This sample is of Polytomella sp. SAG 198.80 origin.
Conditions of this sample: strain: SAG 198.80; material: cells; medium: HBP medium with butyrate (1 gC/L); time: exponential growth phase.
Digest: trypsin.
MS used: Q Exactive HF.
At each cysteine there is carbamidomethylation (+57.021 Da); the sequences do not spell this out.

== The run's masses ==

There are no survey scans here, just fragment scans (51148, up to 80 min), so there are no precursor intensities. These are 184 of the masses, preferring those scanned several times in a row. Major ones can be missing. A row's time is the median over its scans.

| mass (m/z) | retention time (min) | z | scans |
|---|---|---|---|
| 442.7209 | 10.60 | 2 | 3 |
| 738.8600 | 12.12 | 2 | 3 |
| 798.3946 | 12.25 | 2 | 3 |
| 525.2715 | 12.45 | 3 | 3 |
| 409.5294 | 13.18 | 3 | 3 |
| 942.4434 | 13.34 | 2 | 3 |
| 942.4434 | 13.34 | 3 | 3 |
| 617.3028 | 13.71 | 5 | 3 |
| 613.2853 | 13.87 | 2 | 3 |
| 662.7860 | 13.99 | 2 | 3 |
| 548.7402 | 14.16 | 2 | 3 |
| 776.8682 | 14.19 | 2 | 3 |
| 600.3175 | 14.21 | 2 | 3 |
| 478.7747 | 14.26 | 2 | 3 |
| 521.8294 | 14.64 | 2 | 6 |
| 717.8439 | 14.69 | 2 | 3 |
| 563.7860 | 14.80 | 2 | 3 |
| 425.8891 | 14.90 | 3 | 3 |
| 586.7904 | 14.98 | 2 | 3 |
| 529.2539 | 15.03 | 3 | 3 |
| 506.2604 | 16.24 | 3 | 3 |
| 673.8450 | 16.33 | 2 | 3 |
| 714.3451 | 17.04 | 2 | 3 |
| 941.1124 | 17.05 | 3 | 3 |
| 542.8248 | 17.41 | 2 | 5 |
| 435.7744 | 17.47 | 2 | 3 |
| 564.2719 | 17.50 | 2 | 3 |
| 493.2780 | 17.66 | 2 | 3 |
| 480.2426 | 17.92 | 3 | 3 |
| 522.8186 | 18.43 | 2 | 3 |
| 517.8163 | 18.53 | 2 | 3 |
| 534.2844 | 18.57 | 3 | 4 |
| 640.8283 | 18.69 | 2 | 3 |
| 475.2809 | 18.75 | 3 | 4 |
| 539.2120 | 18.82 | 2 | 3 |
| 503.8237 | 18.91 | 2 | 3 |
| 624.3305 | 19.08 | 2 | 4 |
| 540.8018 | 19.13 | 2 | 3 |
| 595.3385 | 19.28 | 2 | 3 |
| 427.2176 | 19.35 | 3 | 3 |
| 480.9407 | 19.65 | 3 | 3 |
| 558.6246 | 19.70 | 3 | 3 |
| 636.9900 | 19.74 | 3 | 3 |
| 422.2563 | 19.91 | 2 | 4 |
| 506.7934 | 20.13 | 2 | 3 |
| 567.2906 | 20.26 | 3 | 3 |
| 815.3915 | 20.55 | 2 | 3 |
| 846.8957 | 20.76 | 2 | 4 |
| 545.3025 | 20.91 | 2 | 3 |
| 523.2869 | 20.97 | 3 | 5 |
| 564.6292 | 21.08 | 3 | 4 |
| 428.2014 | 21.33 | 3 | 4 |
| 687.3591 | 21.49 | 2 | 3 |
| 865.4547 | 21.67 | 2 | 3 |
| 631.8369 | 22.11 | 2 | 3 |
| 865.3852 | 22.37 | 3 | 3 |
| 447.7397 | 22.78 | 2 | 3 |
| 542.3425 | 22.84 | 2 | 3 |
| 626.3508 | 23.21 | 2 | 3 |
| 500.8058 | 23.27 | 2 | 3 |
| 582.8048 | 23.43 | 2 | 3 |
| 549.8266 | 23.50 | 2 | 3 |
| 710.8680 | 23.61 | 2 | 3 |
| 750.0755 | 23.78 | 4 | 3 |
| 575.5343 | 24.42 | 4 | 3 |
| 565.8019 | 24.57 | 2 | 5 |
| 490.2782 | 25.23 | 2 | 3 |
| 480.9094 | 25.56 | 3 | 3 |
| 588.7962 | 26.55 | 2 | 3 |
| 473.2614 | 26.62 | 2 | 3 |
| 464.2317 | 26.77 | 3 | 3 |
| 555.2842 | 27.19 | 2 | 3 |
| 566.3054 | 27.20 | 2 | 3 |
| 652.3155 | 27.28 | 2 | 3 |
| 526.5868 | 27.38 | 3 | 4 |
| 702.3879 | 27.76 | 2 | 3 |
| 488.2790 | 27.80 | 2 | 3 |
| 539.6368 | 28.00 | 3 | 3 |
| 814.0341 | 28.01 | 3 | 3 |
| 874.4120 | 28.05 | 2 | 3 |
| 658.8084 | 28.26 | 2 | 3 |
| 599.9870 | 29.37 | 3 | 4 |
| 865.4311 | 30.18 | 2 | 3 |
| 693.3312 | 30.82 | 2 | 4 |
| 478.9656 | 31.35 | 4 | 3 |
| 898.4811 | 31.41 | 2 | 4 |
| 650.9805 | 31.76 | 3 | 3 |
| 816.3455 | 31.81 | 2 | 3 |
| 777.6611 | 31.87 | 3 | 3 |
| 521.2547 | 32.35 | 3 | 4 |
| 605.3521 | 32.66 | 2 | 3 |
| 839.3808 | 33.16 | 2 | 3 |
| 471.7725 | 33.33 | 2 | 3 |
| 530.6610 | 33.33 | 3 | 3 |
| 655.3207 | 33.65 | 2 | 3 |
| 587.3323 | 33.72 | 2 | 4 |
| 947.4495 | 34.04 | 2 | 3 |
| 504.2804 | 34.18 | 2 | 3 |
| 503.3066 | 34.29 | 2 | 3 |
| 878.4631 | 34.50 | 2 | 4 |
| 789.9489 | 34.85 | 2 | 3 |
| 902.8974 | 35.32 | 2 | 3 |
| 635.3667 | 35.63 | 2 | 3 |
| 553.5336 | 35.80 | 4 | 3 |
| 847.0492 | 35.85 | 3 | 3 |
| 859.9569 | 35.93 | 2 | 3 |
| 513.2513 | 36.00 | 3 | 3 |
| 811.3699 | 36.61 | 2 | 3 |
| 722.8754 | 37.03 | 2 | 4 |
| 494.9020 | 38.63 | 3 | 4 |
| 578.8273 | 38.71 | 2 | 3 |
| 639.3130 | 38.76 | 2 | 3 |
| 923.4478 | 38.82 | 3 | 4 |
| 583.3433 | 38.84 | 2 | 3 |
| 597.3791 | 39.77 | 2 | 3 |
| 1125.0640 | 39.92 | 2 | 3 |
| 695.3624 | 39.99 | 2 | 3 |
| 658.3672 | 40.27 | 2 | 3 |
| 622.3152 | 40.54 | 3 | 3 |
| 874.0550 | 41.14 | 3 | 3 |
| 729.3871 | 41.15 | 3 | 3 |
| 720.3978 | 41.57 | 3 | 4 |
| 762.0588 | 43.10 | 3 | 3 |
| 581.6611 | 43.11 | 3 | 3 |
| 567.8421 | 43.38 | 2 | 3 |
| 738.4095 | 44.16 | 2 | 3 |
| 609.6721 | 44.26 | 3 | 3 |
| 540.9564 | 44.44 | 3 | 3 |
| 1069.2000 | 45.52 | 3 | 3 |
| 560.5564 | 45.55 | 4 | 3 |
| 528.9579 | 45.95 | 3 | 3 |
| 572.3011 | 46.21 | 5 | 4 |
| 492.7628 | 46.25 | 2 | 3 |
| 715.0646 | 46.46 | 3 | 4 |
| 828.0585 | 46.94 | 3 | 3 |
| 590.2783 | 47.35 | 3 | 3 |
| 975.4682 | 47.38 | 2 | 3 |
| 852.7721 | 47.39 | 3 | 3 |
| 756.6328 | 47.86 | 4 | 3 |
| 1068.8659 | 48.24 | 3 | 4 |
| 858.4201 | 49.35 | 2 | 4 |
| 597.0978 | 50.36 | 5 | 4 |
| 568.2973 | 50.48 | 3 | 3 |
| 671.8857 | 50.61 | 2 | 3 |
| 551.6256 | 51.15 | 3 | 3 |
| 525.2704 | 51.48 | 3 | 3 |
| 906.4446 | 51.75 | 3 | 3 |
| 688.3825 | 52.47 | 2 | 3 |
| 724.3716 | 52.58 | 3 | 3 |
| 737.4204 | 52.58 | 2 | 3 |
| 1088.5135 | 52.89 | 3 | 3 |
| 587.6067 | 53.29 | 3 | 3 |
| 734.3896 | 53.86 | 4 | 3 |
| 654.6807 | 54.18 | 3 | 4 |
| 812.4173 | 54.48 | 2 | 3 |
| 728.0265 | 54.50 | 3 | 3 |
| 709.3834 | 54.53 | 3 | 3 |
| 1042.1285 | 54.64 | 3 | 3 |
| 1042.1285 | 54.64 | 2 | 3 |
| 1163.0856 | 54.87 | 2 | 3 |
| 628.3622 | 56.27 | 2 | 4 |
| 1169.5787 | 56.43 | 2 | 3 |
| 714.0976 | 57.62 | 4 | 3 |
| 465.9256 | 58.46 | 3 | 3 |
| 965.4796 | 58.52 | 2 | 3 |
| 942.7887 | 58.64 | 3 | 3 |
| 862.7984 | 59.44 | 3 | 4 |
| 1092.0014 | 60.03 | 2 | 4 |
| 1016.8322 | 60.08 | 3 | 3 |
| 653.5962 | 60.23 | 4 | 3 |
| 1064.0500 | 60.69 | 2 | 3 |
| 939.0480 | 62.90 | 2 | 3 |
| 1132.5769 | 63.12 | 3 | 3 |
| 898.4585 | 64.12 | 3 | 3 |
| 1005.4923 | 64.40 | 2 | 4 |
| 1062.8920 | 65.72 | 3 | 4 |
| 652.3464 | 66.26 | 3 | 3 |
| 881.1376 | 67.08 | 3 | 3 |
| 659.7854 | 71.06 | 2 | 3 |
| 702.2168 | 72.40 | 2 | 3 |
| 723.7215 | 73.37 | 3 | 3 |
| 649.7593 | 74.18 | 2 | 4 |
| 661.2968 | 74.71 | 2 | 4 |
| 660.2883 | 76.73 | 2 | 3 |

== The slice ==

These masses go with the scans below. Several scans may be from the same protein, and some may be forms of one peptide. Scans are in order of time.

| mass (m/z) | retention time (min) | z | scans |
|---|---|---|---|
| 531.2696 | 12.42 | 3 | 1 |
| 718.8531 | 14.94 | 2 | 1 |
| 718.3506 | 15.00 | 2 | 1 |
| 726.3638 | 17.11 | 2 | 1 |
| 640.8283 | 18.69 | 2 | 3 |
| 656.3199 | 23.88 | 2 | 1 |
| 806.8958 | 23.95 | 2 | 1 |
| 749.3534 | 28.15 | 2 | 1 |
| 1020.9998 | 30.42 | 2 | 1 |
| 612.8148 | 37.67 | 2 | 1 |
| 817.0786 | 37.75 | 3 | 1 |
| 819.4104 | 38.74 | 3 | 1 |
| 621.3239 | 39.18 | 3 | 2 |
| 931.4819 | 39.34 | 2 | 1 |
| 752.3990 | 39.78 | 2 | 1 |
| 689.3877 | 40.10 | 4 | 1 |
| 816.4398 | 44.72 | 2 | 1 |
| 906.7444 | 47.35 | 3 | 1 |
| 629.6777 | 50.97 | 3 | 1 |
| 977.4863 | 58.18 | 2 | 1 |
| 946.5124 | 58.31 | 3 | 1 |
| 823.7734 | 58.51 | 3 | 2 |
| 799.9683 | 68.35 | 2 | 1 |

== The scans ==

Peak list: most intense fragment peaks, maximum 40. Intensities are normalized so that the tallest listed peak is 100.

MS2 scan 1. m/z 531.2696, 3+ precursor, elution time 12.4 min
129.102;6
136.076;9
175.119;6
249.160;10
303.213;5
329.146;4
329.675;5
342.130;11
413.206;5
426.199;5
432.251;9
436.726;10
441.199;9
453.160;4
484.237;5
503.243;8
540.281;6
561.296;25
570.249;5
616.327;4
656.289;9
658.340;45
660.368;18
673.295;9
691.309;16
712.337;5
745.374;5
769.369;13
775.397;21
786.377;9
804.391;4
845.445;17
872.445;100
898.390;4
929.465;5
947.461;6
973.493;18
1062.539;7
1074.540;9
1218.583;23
Peak assignments:
* 175.119 = y1
* 303.213 = y2
* 432.251 = y3
* 561.296 = y4
* 660.368 = y5
* 775.397 = y6
* 872.445 = y7
* 436.726 = y7²⁺
* 973.493 = y8
* 1074.540 = y9
* 1218.583 = y11
* 249.160 = a2
* 441.199 = internal PDVE
* 136.076 = imm(Y)
Likeliest peptide: YLPGSTTPDVEEKR - 99%

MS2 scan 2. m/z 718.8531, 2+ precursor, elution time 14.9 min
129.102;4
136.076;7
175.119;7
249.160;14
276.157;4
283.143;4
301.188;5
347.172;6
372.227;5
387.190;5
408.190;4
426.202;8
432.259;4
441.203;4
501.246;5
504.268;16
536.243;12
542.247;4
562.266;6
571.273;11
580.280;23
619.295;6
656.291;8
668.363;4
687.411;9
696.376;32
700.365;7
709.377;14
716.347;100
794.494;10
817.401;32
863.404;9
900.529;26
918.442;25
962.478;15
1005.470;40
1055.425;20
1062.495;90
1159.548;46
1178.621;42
Peak assignments:
* 276.157 = y2
* 504.268 = y4
* 619.295 = y5
* 716.347 = y6
* 918.442 = y8
* 1005.470 = y9
* 1062.495 = y10
* 1159.548 = y11
* 580.280 = y11²⁺
* 817.401 = b8
* 129.102 = y1-H2O
* 387.190 = y3-H2O
* 571.273 = y11-H2O²⁺
* 249.160 = a2
* 136.076 = imm(Y)
Likeliest peptide: YLPGSTTPDVEEK isolated at M+1 - 99%

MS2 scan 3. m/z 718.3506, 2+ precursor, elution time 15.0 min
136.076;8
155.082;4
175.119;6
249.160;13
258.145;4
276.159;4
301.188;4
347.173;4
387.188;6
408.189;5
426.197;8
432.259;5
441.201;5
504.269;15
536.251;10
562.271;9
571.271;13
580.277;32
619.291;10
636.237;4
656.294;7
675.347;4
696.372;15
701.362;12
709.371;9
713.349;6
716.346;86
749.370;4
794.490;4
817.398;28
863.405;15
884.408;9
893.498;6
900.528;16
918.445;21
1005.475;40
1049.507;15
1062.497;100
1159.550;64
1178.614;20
Relative to scan 1, this peptide measures about 156.10 Da lighter. Moved by the same mass: scan 1's y3 to 276.159 (y2 here), y5 to 504.269 (y4 here), y6 to 619.291 (y5 here), y7 to 716.346 (y6 here), y9 to 918.445 (y8 here).
Peak assignments:
* 276.159 = y2
* 504.269 = y4
* 619.291 = y5
* 716.346 = y6
* 918.445 = y8
* 1005.475 = y9
* 1062.497 = y10
* 1159.550 = y11
* 580.277 = y11²⁺
* 258.145 = y2-H2O
* 387.188 = y3-H2O
* 571.271 = y11-H2O²⁺
* 249.160 = a2
* 155.082 = internal PG
* 441.201 = internal PDVE
* 136.076 = imm(Y)
Likeliest peptide: YLPGSTTPDVEEK - 99%

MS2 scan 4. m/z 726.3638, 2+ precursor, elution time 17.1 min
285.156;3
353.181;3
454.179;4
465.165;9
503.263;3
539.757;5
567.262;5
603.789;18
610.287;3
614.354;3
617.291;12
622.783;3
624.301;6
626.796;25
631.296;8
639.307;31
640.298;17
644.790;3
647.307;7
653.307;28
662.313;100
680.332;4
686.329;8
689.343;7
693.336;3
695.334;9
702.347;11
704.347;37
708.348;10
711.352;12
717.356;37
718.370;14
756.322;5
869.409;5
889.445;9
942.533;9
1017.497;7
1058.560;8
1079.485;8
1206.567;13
Peak assignments: nothing assigned
Likeliest peptide: unassigned

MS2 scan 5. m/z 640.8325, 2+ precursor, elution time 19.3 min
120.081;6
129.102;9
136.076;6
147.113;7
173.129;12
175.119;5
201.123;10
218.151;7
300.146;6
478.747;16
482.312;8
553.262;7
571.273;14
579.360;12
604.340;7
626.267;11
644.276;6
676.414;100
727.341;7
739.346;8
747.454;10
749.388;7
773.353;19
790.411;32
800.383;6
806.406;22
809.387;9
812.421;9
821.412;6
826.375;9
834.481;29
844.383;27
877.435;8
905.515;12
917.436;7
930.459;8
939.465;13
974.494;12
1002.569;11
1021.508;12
Peak assignments:
* 175.119 = y1
* 482.312 = y4
* 579.360 = y5
* 676.414 = y6
* 747.454 = y7
* 834.481 = y8
* 905.515 = y9
* 1002.569 = y10
* 136.076 = imm(Y)
Likeliest peptide: DYPASAPPPPLR - 99%

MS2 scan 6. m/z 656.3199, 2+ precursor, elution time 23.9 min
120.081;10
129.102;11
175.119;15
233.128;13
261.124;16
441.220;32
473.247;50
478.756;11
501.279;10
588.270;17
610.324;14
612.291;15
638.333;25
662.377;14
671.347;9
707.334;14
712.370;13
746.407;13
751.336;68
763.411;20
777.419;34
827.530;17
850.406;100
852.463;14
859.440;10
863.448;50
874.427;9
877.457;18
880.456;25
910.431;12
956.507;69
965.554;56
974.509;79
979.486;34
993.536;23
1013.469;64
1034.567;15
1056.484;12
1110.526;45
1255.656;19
Peak assignments:
* 175.119 = y1
* 473.247 = y5
* 588.270 = y6
* 751.336 = y7
* 850.406 = y8
* 1013.469 = y9
* 1110.526 = y10
Likeliest peptide: SLPYVYDGPSGR isolated at M+1 - 99%

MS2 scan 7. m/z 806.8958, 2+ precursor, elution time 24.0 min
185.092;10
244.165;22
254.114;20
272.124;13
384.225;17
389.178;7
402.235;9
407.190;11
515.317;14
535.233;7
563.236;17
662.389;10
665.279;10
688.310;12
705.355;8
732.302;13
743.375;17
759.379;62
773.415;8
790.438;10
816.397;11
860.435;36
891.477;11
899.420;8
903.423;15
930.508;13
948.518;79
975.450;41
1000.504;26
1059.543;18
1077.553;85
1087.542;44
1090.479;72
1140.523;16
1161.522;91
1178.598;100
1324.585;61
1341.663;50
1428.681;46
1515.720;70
Peak assignments:
* 244.165 = y2
* 402.235 = y4
* 515.317 = y5
* 662.389 = y6
* 790.438 = y7
* 891.477 = y8
* 948.518 = y9
* 1077.553 = y10
* 1178.598 = y11
* 1341.663 = y12
* 1428.681 = y13
* 1515.720 = y14
* 185.092 = b2
* 272.124 = b3
* 665.279 = b6
* 384.225 = y4-H2O
* 773.415 = y7-NH3
* 930.508 = y9-H2O
* 1059.543 = y10-H2O
* 254.114 = b3-H2O
Likeliest peptide: PSSYTEGTQFLGTPK - 99%

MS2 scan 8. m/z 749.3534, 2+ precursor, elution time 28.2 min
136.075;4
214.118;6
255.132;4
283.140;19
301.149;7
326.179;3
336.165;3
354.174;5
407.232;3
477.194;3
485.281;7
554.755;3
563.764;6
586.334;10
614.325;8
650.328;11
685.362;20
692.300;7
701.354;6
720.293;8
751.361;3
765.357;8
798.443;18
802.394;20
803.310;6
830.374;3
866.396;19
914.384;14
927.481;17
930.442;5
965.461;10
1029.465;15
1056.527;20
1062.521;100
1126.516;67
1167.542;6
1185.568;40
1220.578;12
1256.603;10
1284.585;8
Peak assignments:
* 485.281 = y5
* 614.325 = y6
* 685.362 = y7
* 798.443 = y8
* 927.481 = y9
* 1056.527 = y10
* 1185.568 = y11
* 326.179 = y3-NH3
* 283.140 = a2
* 214.118 = internal AAA
* 136.075 = imm(Y)
Likeliest peptide: FYEEELAEAAAPR isolated at M+2 - 99%

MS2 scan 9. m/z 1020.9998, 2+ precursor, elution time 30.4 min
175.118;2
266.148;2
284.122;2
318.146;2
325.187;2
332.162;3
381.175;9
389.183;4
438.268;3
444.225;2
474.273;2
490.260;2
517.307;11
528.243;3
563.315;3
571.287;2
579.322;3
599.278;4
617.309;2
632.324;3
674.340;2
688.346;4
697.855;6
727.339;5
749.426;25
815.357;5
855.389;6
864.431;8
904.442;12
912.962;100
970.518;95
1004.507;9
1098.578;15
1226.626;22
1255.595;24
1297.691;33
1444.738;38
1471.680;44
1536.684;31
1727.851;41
Peak assignments:
* 175.118 = y1
* 517.307 = y5
* 632.324 = y6
* 970.518 = y9
* 1098.578 = y10
* 1226.626 = y11
* 1297.691 = y12
* 1444.738 = y13
* 1727.851 = y16
* 864.431 = y16²⁺
* 912.962 = y17²⁺
* 815.357 = b8
* 904.442 = y17-NH3²⁺
* 266.148 = internal PPA
* 284.122 = internal PAD
* 381.175 = internal DPPA
* 528.243 = internal PPADF
* 599.278 = internal PPADFA
Likeliest peptide: TDPPADFAQQPQLDAASIR - 99%

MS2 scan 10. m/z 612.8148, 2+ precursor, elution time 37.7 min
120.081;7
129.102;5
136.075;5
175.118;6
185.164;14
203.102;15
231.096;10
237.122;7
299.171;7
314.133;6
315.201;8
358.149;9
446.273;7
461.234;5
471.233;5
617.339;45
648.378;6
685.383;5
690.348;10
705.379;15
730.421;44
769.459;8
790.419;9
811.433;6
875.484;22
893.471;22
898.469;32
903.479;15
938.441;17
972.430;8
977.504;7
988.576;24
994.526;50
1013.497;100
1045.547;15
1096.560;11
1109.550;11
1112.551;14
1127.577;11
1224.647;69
Peak assignments:
* 446.273 = y3
* 617.339 = y5
* 730.421 = y6
* 893.471 = y7
* 994.526 = y8
* 231.096 = b2
* 129.102 = y1-H2O
* 977.504 = y8-NH3
* 314.133 = b3-H2O
* 203.102 = a2
* 358.149 = internal GNW
* 471.233 = internal IGNW
* 136.075 = imm(Y)
Likeliest peptide: TETYIGNWLK - 99%

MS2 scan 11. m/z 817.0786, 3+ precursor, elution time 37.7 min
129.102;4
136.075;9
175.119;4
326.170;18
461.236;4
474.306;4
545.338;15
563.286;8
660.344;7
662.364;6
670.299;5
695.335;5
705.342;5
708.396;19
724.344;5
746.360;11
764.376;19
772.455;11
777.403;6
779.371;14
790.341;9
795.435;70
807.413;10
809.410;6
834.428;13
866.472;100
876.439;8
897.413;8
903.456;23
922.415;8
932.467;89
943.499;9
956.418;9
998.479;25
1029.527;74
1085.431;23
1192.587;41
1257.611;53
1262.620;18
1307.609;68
Peak assignments:
* 175.119 = y1
* 474.306 = y4
* 545.338 = y5
* 708.396 = y6
* 795.435 = y7
* 866.472 = y8
* 1192.587 = y10
* 1307.609 = y11
* 764.376 = b8
* 932.467 = b10
* 1029.527 = b11
* 1257.611 = b13
* 834.428 = y15-H2O²⁺
* 746.360 = b8-H2O
* 563.286 = b12-NH3²⁺
* 326.170 = internal PLD
* 136.075 = imm(Y)
Likeliest peptide: KLSSSSSSPAPLDYYASYAVISR - 99%

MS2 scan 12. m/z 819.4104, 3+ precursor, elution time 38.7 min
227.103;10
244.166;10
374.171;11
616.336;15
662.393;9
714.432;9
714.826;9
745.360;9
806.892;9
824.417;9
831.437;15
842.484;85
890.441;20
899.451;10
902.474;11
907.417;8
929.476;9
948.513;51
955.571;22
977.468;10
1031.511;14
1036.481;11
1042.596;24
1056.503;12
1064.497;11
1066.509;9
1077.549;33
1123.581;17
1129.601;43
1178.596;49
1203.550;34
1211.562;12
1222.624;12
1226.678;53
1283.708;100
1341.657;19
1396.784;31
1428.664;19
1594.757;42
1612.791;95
Compared with scan 7, the neutral mass is about 843.43 Da heavier. Recurring here: that scan's y2, y6, y9, y10, y11 and y12.
Peak assignments:
* 244.166 = y2
* 662.393 = y6
* 948.513 = y9
* 1077.549 = y10
* 1178.596 = y11
* 1341.657 = y12
* 1612.791 = y15
* 806.892 = y15²⁺
* 899.451 = y17²⁺
* 1056.503 = b19²⁺
* 1594.757 = y15-H2O
* 890.441 = y17-H2O²⁺
* 374.171 = internal PEF
* 745.360 = internal PEFWGK
Likeliest peptide: VPEFWGKPSSYTEGTQFLGTPK - 90%

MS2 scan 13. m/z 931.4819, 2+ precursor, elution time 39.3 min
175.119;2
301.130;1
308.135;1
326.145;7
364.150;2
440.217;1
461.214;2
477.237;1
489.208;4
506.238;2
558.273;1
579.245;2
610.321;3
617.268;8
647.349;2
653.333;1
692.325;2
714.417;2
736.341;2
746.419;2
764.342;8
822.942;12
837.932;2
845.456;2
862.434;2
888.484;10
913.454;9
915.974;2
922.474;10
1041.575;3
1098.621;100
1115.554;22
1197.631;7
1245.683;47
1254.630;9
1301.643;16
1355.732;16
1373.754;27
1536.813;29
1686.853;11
Peak assignments:
* 175.119 = y1
* 647.349 = y6
* 888.484 = y9
* 1098.621 = y11
* 1245.683 = y12
* 1373.754 = y13
* 1536.813 = y14
* 326.145 = b3
* 489.208 = b4
* 617.268 = b5
* 764.342 = b6
* 1355.732 = y13-H2O
* 308.135 = b3-H2O
* 461.214 = a4
* 736.341 = a6
* 922.474 = p-H2O²⁺
* 301.130 = internal HY
Likeliest peptide: STHYQFPIGAISSIANR - 90%

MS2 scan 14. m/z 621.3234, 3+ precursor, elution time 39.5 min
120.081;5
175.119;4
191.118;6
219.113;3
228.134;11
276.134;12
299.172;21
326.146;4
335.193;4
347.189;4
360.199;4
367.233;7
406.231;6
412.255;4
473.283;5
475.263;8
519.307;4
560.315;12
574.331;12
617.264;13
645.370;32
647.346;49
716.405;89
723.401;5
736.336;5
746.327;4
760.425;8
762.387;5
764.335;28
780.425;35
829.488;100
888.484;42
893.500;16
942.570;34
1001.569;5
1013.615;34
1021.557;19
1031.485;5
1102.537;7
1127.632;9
Same neutral mass as scan 13, in a different charge state and at about the same time. The peaks in common include scan 13's b3, b5, b6, y1, y6 and y9.
Peak assignments:
* 175.119 = y1
* 360.199 = y3
* 473.283 = y4
* 560.315 = y5
* 647.346 = y6
* 760.425 = y7
* 888.484 = y9
* 1001.569 = y10
* 326.146 = b3
* 617.264 = b5
* 764.335 = b6
* 1031.485 = b9
* 1102.537 = b10
* 746.327 = b6-H2O
* 736.336 = a6
* 299.172 = internal IAN
* 120.081 = imm(F)
Likeliest peptide: STHYQFPIGAISSIANR - 99%

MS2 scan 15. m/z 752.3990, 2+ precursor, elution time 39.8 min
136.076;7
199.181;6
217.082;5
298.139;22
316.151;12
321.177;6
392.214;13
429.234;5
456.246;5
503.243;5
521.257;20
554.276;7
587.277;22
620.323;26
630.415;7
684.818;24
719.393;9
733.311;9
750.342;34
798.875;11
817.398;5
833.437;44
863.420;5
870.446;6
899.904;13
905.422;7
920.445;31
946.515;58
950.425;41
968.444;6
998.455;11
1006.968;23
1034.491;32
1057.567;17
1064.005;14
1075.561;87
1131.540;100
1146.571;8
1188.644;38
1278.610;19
Peak assignments:
* 321.177 = y3
* 392.214 = y4
* 521.257 = y5
* 620.323 = y6
* 719.393 = y7
* 833.437 = y8
* 946.515 = y9
* 1075.561 = y10
* 1188.644 = y11
* 316.151 = b3
* 429.234 = b4
* 503.243 = y5-H2O
* 298.139 = b3-H2O
* 456.246 = internal ELNV
Likeliest peptide: DSLLELNVVEASSK - 99%

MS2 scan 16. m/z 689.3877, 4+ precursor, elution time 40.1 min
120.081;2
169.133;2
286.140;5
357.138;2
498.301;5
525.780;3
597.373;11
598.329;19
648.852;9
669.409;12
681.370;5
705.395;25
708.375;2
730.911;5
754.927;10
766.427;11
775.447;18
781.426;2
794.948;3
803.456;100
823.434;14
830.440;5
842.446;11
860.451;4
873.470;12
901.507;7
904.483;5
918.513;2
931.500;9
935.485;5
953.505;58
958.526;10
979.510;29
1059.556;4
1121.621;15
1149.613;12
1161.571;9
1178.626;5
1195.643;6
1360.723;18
Peak assignments:
* 1195.643 = y11
* 598.329 = y11²⁺
* 648.852 = y12²⁺
* 705.395 = y13²⁺
* 754.927 = y14²⁺
* 803.456 = y15²⁺
* 901.507 = y17²⁺
* 498.301 = b4
* 597.373 = b5
* 953.505 = b9
* 525.780 = b10²⁺
* 1149.613 = b11
* 1178.626 = y11-NH3
* 794.948 = y15-NH3²⁺
* 935.485 = b9-H2O
* 1121.621 = a11
* 357.138 = internal PGSD
Likeliest peptide: LRLDVPGSDPVPVLTPLGQESVGRPR - 90%

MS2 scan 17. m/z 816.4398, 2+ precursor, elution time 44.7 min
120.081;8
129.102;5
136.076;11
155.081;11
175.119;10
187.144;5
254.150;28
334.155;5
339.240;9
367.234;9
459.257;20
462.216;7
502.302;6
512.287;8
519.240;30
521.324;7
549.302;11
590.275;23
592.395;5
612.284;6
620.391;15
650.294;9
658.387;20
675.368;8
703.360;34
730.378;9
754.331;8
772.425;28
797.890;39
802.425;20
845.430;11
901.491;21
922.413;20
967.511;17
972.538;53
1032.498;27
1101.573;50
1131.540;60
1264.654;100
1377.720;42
Peak assignments:
* 462.216 = y4
* 519.240 = y5
* 590.275 = y6
* 703.360 = y7
* 802.425 = y8
* 901.491 = y9
* 972.538 = y10
* 1101.573 = y11
* 1264.654 = y12
* 1377.720 = y13
* 155.081 = b2
* 254.150 = b3
* 367.234 = b4
* 730.378 = b7
* 129.102 = y1-H2O
* 512.287 = b5-H2O
* 339.240 = a4
* 136.076 = imm(Y)
Likeliest peptide: PGVIYEAVVLAGGEEK isolated at M+1 - 99%

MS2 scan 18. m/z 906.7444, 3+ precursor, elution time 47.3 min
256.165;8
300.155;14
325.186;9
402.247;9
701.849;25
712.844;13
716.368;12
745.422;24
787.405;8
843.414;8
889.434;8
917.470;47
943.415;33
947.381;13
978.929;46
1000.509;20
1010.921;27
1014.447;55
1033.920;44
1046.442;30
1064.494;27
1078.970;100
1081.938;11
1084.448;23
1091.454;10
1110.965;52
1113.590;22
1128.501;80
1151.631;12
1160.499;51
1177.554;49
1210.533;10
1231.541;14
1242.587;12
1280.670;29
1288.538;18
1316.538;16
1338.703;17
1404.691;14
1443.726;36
Peak assignments:
* 947.381 = y7
* 1084.448 = y8
* 1033.920 = y16²⁺
* 256.165 = b3
* 1081.938 = y17-H2O²⁺
Likeliest peptide: AIAAPLNPSYTEEEFHFYMEDSR isolated at M+1 - 60%

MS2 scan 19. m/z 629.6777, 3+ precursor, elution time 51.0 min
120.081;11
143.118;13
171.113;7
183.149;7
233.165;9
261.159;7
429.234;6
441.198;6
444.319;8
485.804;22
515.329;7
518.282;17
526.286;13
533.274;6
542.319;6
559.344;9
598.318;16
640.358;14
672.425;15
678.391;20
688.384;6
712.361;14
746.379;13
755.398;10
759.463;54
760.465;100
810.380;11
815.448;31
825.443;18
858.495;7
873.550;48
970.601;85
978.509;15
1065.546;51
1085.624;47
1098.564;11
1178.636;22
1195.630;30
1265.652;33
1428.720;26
Peak assignments:
* 515.329 = y5
* 678.391 = y6
* 815.448 = y7
* 978.509 = y8
* 1065.546 = y9
* 533.274 = y9²⁺
* 1178.636 = y10
* 1265.652 = y11
* 1428.720 = y12
* 261.159 = b2
* 755.398 = y13-H2O²⁺
* 233.165 = a2
* 120.081 = imm(F)
Likeliest peptide: FLVVYSLSYHYLGGLR - 99%

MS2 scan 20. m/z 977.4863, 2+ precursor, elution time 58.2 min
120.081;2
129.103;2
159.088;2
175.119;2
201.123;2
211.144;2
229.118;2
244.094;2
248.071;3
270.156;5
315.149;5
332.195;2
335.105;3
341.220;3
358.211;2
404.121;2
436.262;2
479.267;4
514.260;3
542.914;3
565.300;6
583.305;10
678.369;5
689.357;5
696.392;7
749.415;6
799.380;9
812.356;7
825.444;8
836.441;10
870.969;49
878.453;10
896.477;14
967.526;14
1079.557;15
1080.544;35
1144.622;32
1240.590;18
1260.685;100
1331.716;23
Peak assignments:
* 436.262 = y4
* 565.300 = y5
* 678.369 = y6
* 749.415 = y7
* 878.453 = y8
* 1260.685 = y12
* 1331.716 = y13
* 248.071 = b2
* 335.105 = b3
* 129.103 = y1-H2O
* 404.121 = b4-H2O
* 583.305 = internal PATLEA
* 120.081 = imm(F)
Likeliest peptide: SCSSSLAPATLEALEAAFK isolated at M+1 - 99%

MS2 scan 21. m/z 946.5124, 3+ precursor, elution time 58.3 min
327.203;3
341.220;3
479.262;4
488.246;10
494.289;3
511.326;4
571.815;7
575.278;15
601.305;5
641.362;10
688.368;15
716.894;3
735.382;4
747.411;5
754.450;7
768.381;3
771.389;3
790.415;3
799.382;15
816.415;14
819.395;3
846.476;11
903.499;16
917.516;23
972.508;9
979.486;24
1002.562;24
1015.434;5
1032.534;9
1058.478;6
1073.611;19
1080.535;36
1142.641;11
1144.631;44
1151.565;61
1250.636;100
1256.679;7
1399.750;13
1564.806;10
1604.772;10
Peak assignments:
* 488.246 = y4
* 575.278 = y5
* 688.368 = y6
* 816.415 = y7
* 979.486 = y8
* 1080.535 = y9
* 1151.565 = y10
* 1250.636 = y11
* 1564.806 = y14
* 790.415 = b8
* 903.499 = b9
* 1002.562 = b10
* 1073.611 = b11
* 799.382 = y7-NH3
* 1142.641 = b12-H2O
* 571.815 = b12-H2O²⁺
* 1256.679 = b13-NH3
* 327.203 = internal NLV
Likeliest peptide: GVPLTHANLVASLSNIVATYQLSPTDR - 99%

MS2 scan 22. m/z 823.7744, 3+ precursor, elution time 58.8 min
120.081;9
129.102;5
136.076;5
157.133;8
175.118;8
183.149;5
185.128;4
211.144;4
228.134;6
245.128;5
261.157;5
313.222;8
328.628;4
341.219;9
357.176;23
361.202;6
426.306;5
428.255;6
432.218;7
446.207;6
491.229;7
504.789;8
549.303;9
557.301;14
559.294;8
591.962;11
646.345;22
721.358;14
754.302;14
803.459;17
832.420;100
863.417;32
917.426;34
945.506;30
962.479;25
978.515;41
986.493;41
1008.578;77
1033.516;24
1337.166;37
Peak assignments:
* 261.157 = y2
* 863.417 = y9
* 432.218 = y9²⁺
* 962.479 = y10
* 1033.516 = y11
* 357.176 = b3
* 803.459 = b15²⁺
* 129.102 = y1-H2O
* 549.303 = b5-H2O
* 120.081 = imm(F)
Likeliest peptide: QDLLPFIISHASLAVSTANSAANK isolated at M+1 - 60%

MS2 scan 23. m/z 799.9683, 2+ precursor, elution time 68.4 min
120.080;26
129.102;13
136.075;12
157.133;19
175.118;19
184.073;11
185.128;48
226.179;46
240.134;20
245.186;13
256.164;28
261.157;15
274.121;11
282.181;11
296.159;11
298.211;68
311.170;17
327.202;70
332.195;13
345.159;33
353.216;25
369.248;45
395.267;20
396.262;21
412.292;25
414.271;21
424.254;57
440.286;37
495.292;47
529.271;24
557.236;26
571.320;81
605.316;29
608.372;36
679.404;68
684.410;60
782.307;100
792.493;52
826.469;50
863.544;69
Peak assignments:
* 245.186 = y2
* 185.128 = b2
* 298.211 = b3
* 369.248 = b4
* 440.286 = b5
* 608.372 = b7
* 679.404 = b8
* 792.493 = b9
* 863.544 = b10
* 157.133 = a2
* 412.292 = a5
* 240.134 = internal AAP
* 256.164 = internal LAA
* 311.170 = internal AAPA
* 327.202 = internal AAIA
* 332.195 = internal IAF
* 345.159 = internal ICA
* 353.216 = internal LAAP
* 424.254 = internal PAAIA
* 571.320 = internal PAAIAF
* 120.080 = imm(F)
Likeliest peptide: AILAAPAAIAFICALL - 99%

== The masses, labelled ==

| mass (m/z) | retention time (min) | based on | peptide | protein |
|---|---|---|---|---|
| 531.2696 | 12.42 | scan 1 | YLPGSTTPDVEEKR | NADP-dependent oxidoreductase domain-containing protein (A0A7S0V932) |
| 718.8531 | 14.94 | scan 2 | YLPGSTTPDVEEK isolated at M+1 | NADP-dependent oxidoreductase domain-containing protein (A0A7S0V932) |
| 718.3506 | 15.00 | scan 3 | YLPGSTTPDVEEK | NADP-dependent oxidoreductase domain-containing protein (A0A7S0V932) |
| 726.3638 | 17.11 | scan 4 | not assigned | - |
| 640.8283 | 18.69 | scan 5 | DYPASAPPPPLR | 2-hydroxyacyl-CoA lyase (A0A7S0UUS4) |
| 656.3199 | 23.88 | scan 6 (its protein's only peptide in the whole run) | SLPYVYDGPSGR isolated at M+1 | Uncharacterized protein (A0A7S0YGK7) (rests on one peptide) |
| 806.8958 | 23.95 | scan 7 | PSSYTEGTQFLGTPK | Uncharacterized protein (A0A7S0YT11) |
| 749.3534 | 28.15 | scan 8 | FYEEELAEAAAPR isolated at M+2 | NADP-dependent oxidoreductase domain-containing protein (A0A7S0V932) |
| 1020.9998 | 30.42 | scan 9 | TDPPADFAQQPQLDAASIR | NADP-dependent oxidoreductase domain-containing protein (A0A7S0V932) |
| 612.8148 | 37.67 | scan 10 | TETYIGNWLK | NADP-dependent oxidoreductase domain-containing protein (A0A7S0V932) |
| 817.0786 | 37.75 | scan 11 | KLSSSSSSPAPLDYYASYAVISR | 2-hydroxyacyl-CoA lyase (A0A7S0UUS4) |
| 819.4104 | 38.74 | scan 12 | VPEFWGKPSSYTEGTQFLGTPK | Uncharacterized protein (A0A7S0YT11) |
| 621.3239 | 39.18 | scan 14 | STHYQFPIGAISSIANR | Uncharacterized protein (A0A7S0YT11) |
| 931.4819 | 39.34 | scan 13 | STHYQFPIGAISSIANR | Uncharacterized protein (A0A7S0YT11) |
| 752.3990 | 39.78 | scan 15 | DSLLELNVVEASSK | Uncharacterized protein (A0A7S0YT11) |
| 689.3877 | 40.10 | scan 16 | LRLDVPGSDPVPVLTPLGQESVGRPR | 2-hydroxyacyl-CoA lyase (A0A7S0UUS4) |
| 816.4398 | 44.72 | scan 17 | PGVIYEAVVLAGGEEK isolated at M+1 | Translation initiation factor eIF2B subunit gamma (A0A7S0YP38) |
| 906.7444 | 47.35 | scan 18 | AIAAPLNPSYTEEEFHFYMEDSR isolated at M+1 (uncertain) | 2-hydroxyacyl-CoA lyase (A0A7S0UUS4), if the peptide is right |
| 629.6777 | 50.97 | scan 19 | FLVVYSLSYHYLGGLR | Uncharacterized protein (A0A7S0YT11) |
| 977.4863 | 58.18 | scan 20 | SCSSSLAPATLEALEAAFK isolated at M+1 | 2-hydroxyacyl-CoA lyase (A0A7S0UUS4) |
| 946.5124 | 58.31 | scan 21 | GVPLTHANLVASLSNIVATYQLSPTDR | 2-hydroxyacyl-CoA lyase (A0A7S0UUS4) |
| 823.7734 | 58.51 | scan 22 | QDLLPFIISHASLAVSTANSAANK isolated at M+1 (uncertain) | Translation initiation factor eIF2B subunit gamma (A0A7S0YP38), if the peptide is right |
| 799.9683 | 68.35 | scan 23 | AILAAPAAIAFICALL | Uncharacterized protein (A0A7S0YT11) |

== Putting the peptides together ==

- Scans 1, 2, 3, 8, 9 and 10: 5 peptides of NADP-dependent oxidoreductase domain-containing protein (PPAR00522_LOCUS13246, A0A7S0V932, Polytomella parva). These scans cover residues 65-74, 106-124, 234-246 and 267-280 of its 376 residues.
- Scans 5, 11, 16, 20 and 21: 5 peptides of 2-hydroxyacyl-CoA lyase (PPAR00522_LOCUS4800, A0A7S0UUS4, Polytomella parva). These scans cover residues 128-153, 180-206, 275-286, 290-308 and 934-956 of its 1162 residues. Scan 18 may belong here too.
- Scans 7, 12, 13, 14, 15, 19 and 23: 6 peptides of Uncharacterized protein (PPAR00522_LOCUS21716, A0A7S0YT11, Polytomella parva). These scans cover residues 45-66, 88-104, 145-160 and 176-205 of its 205 residues.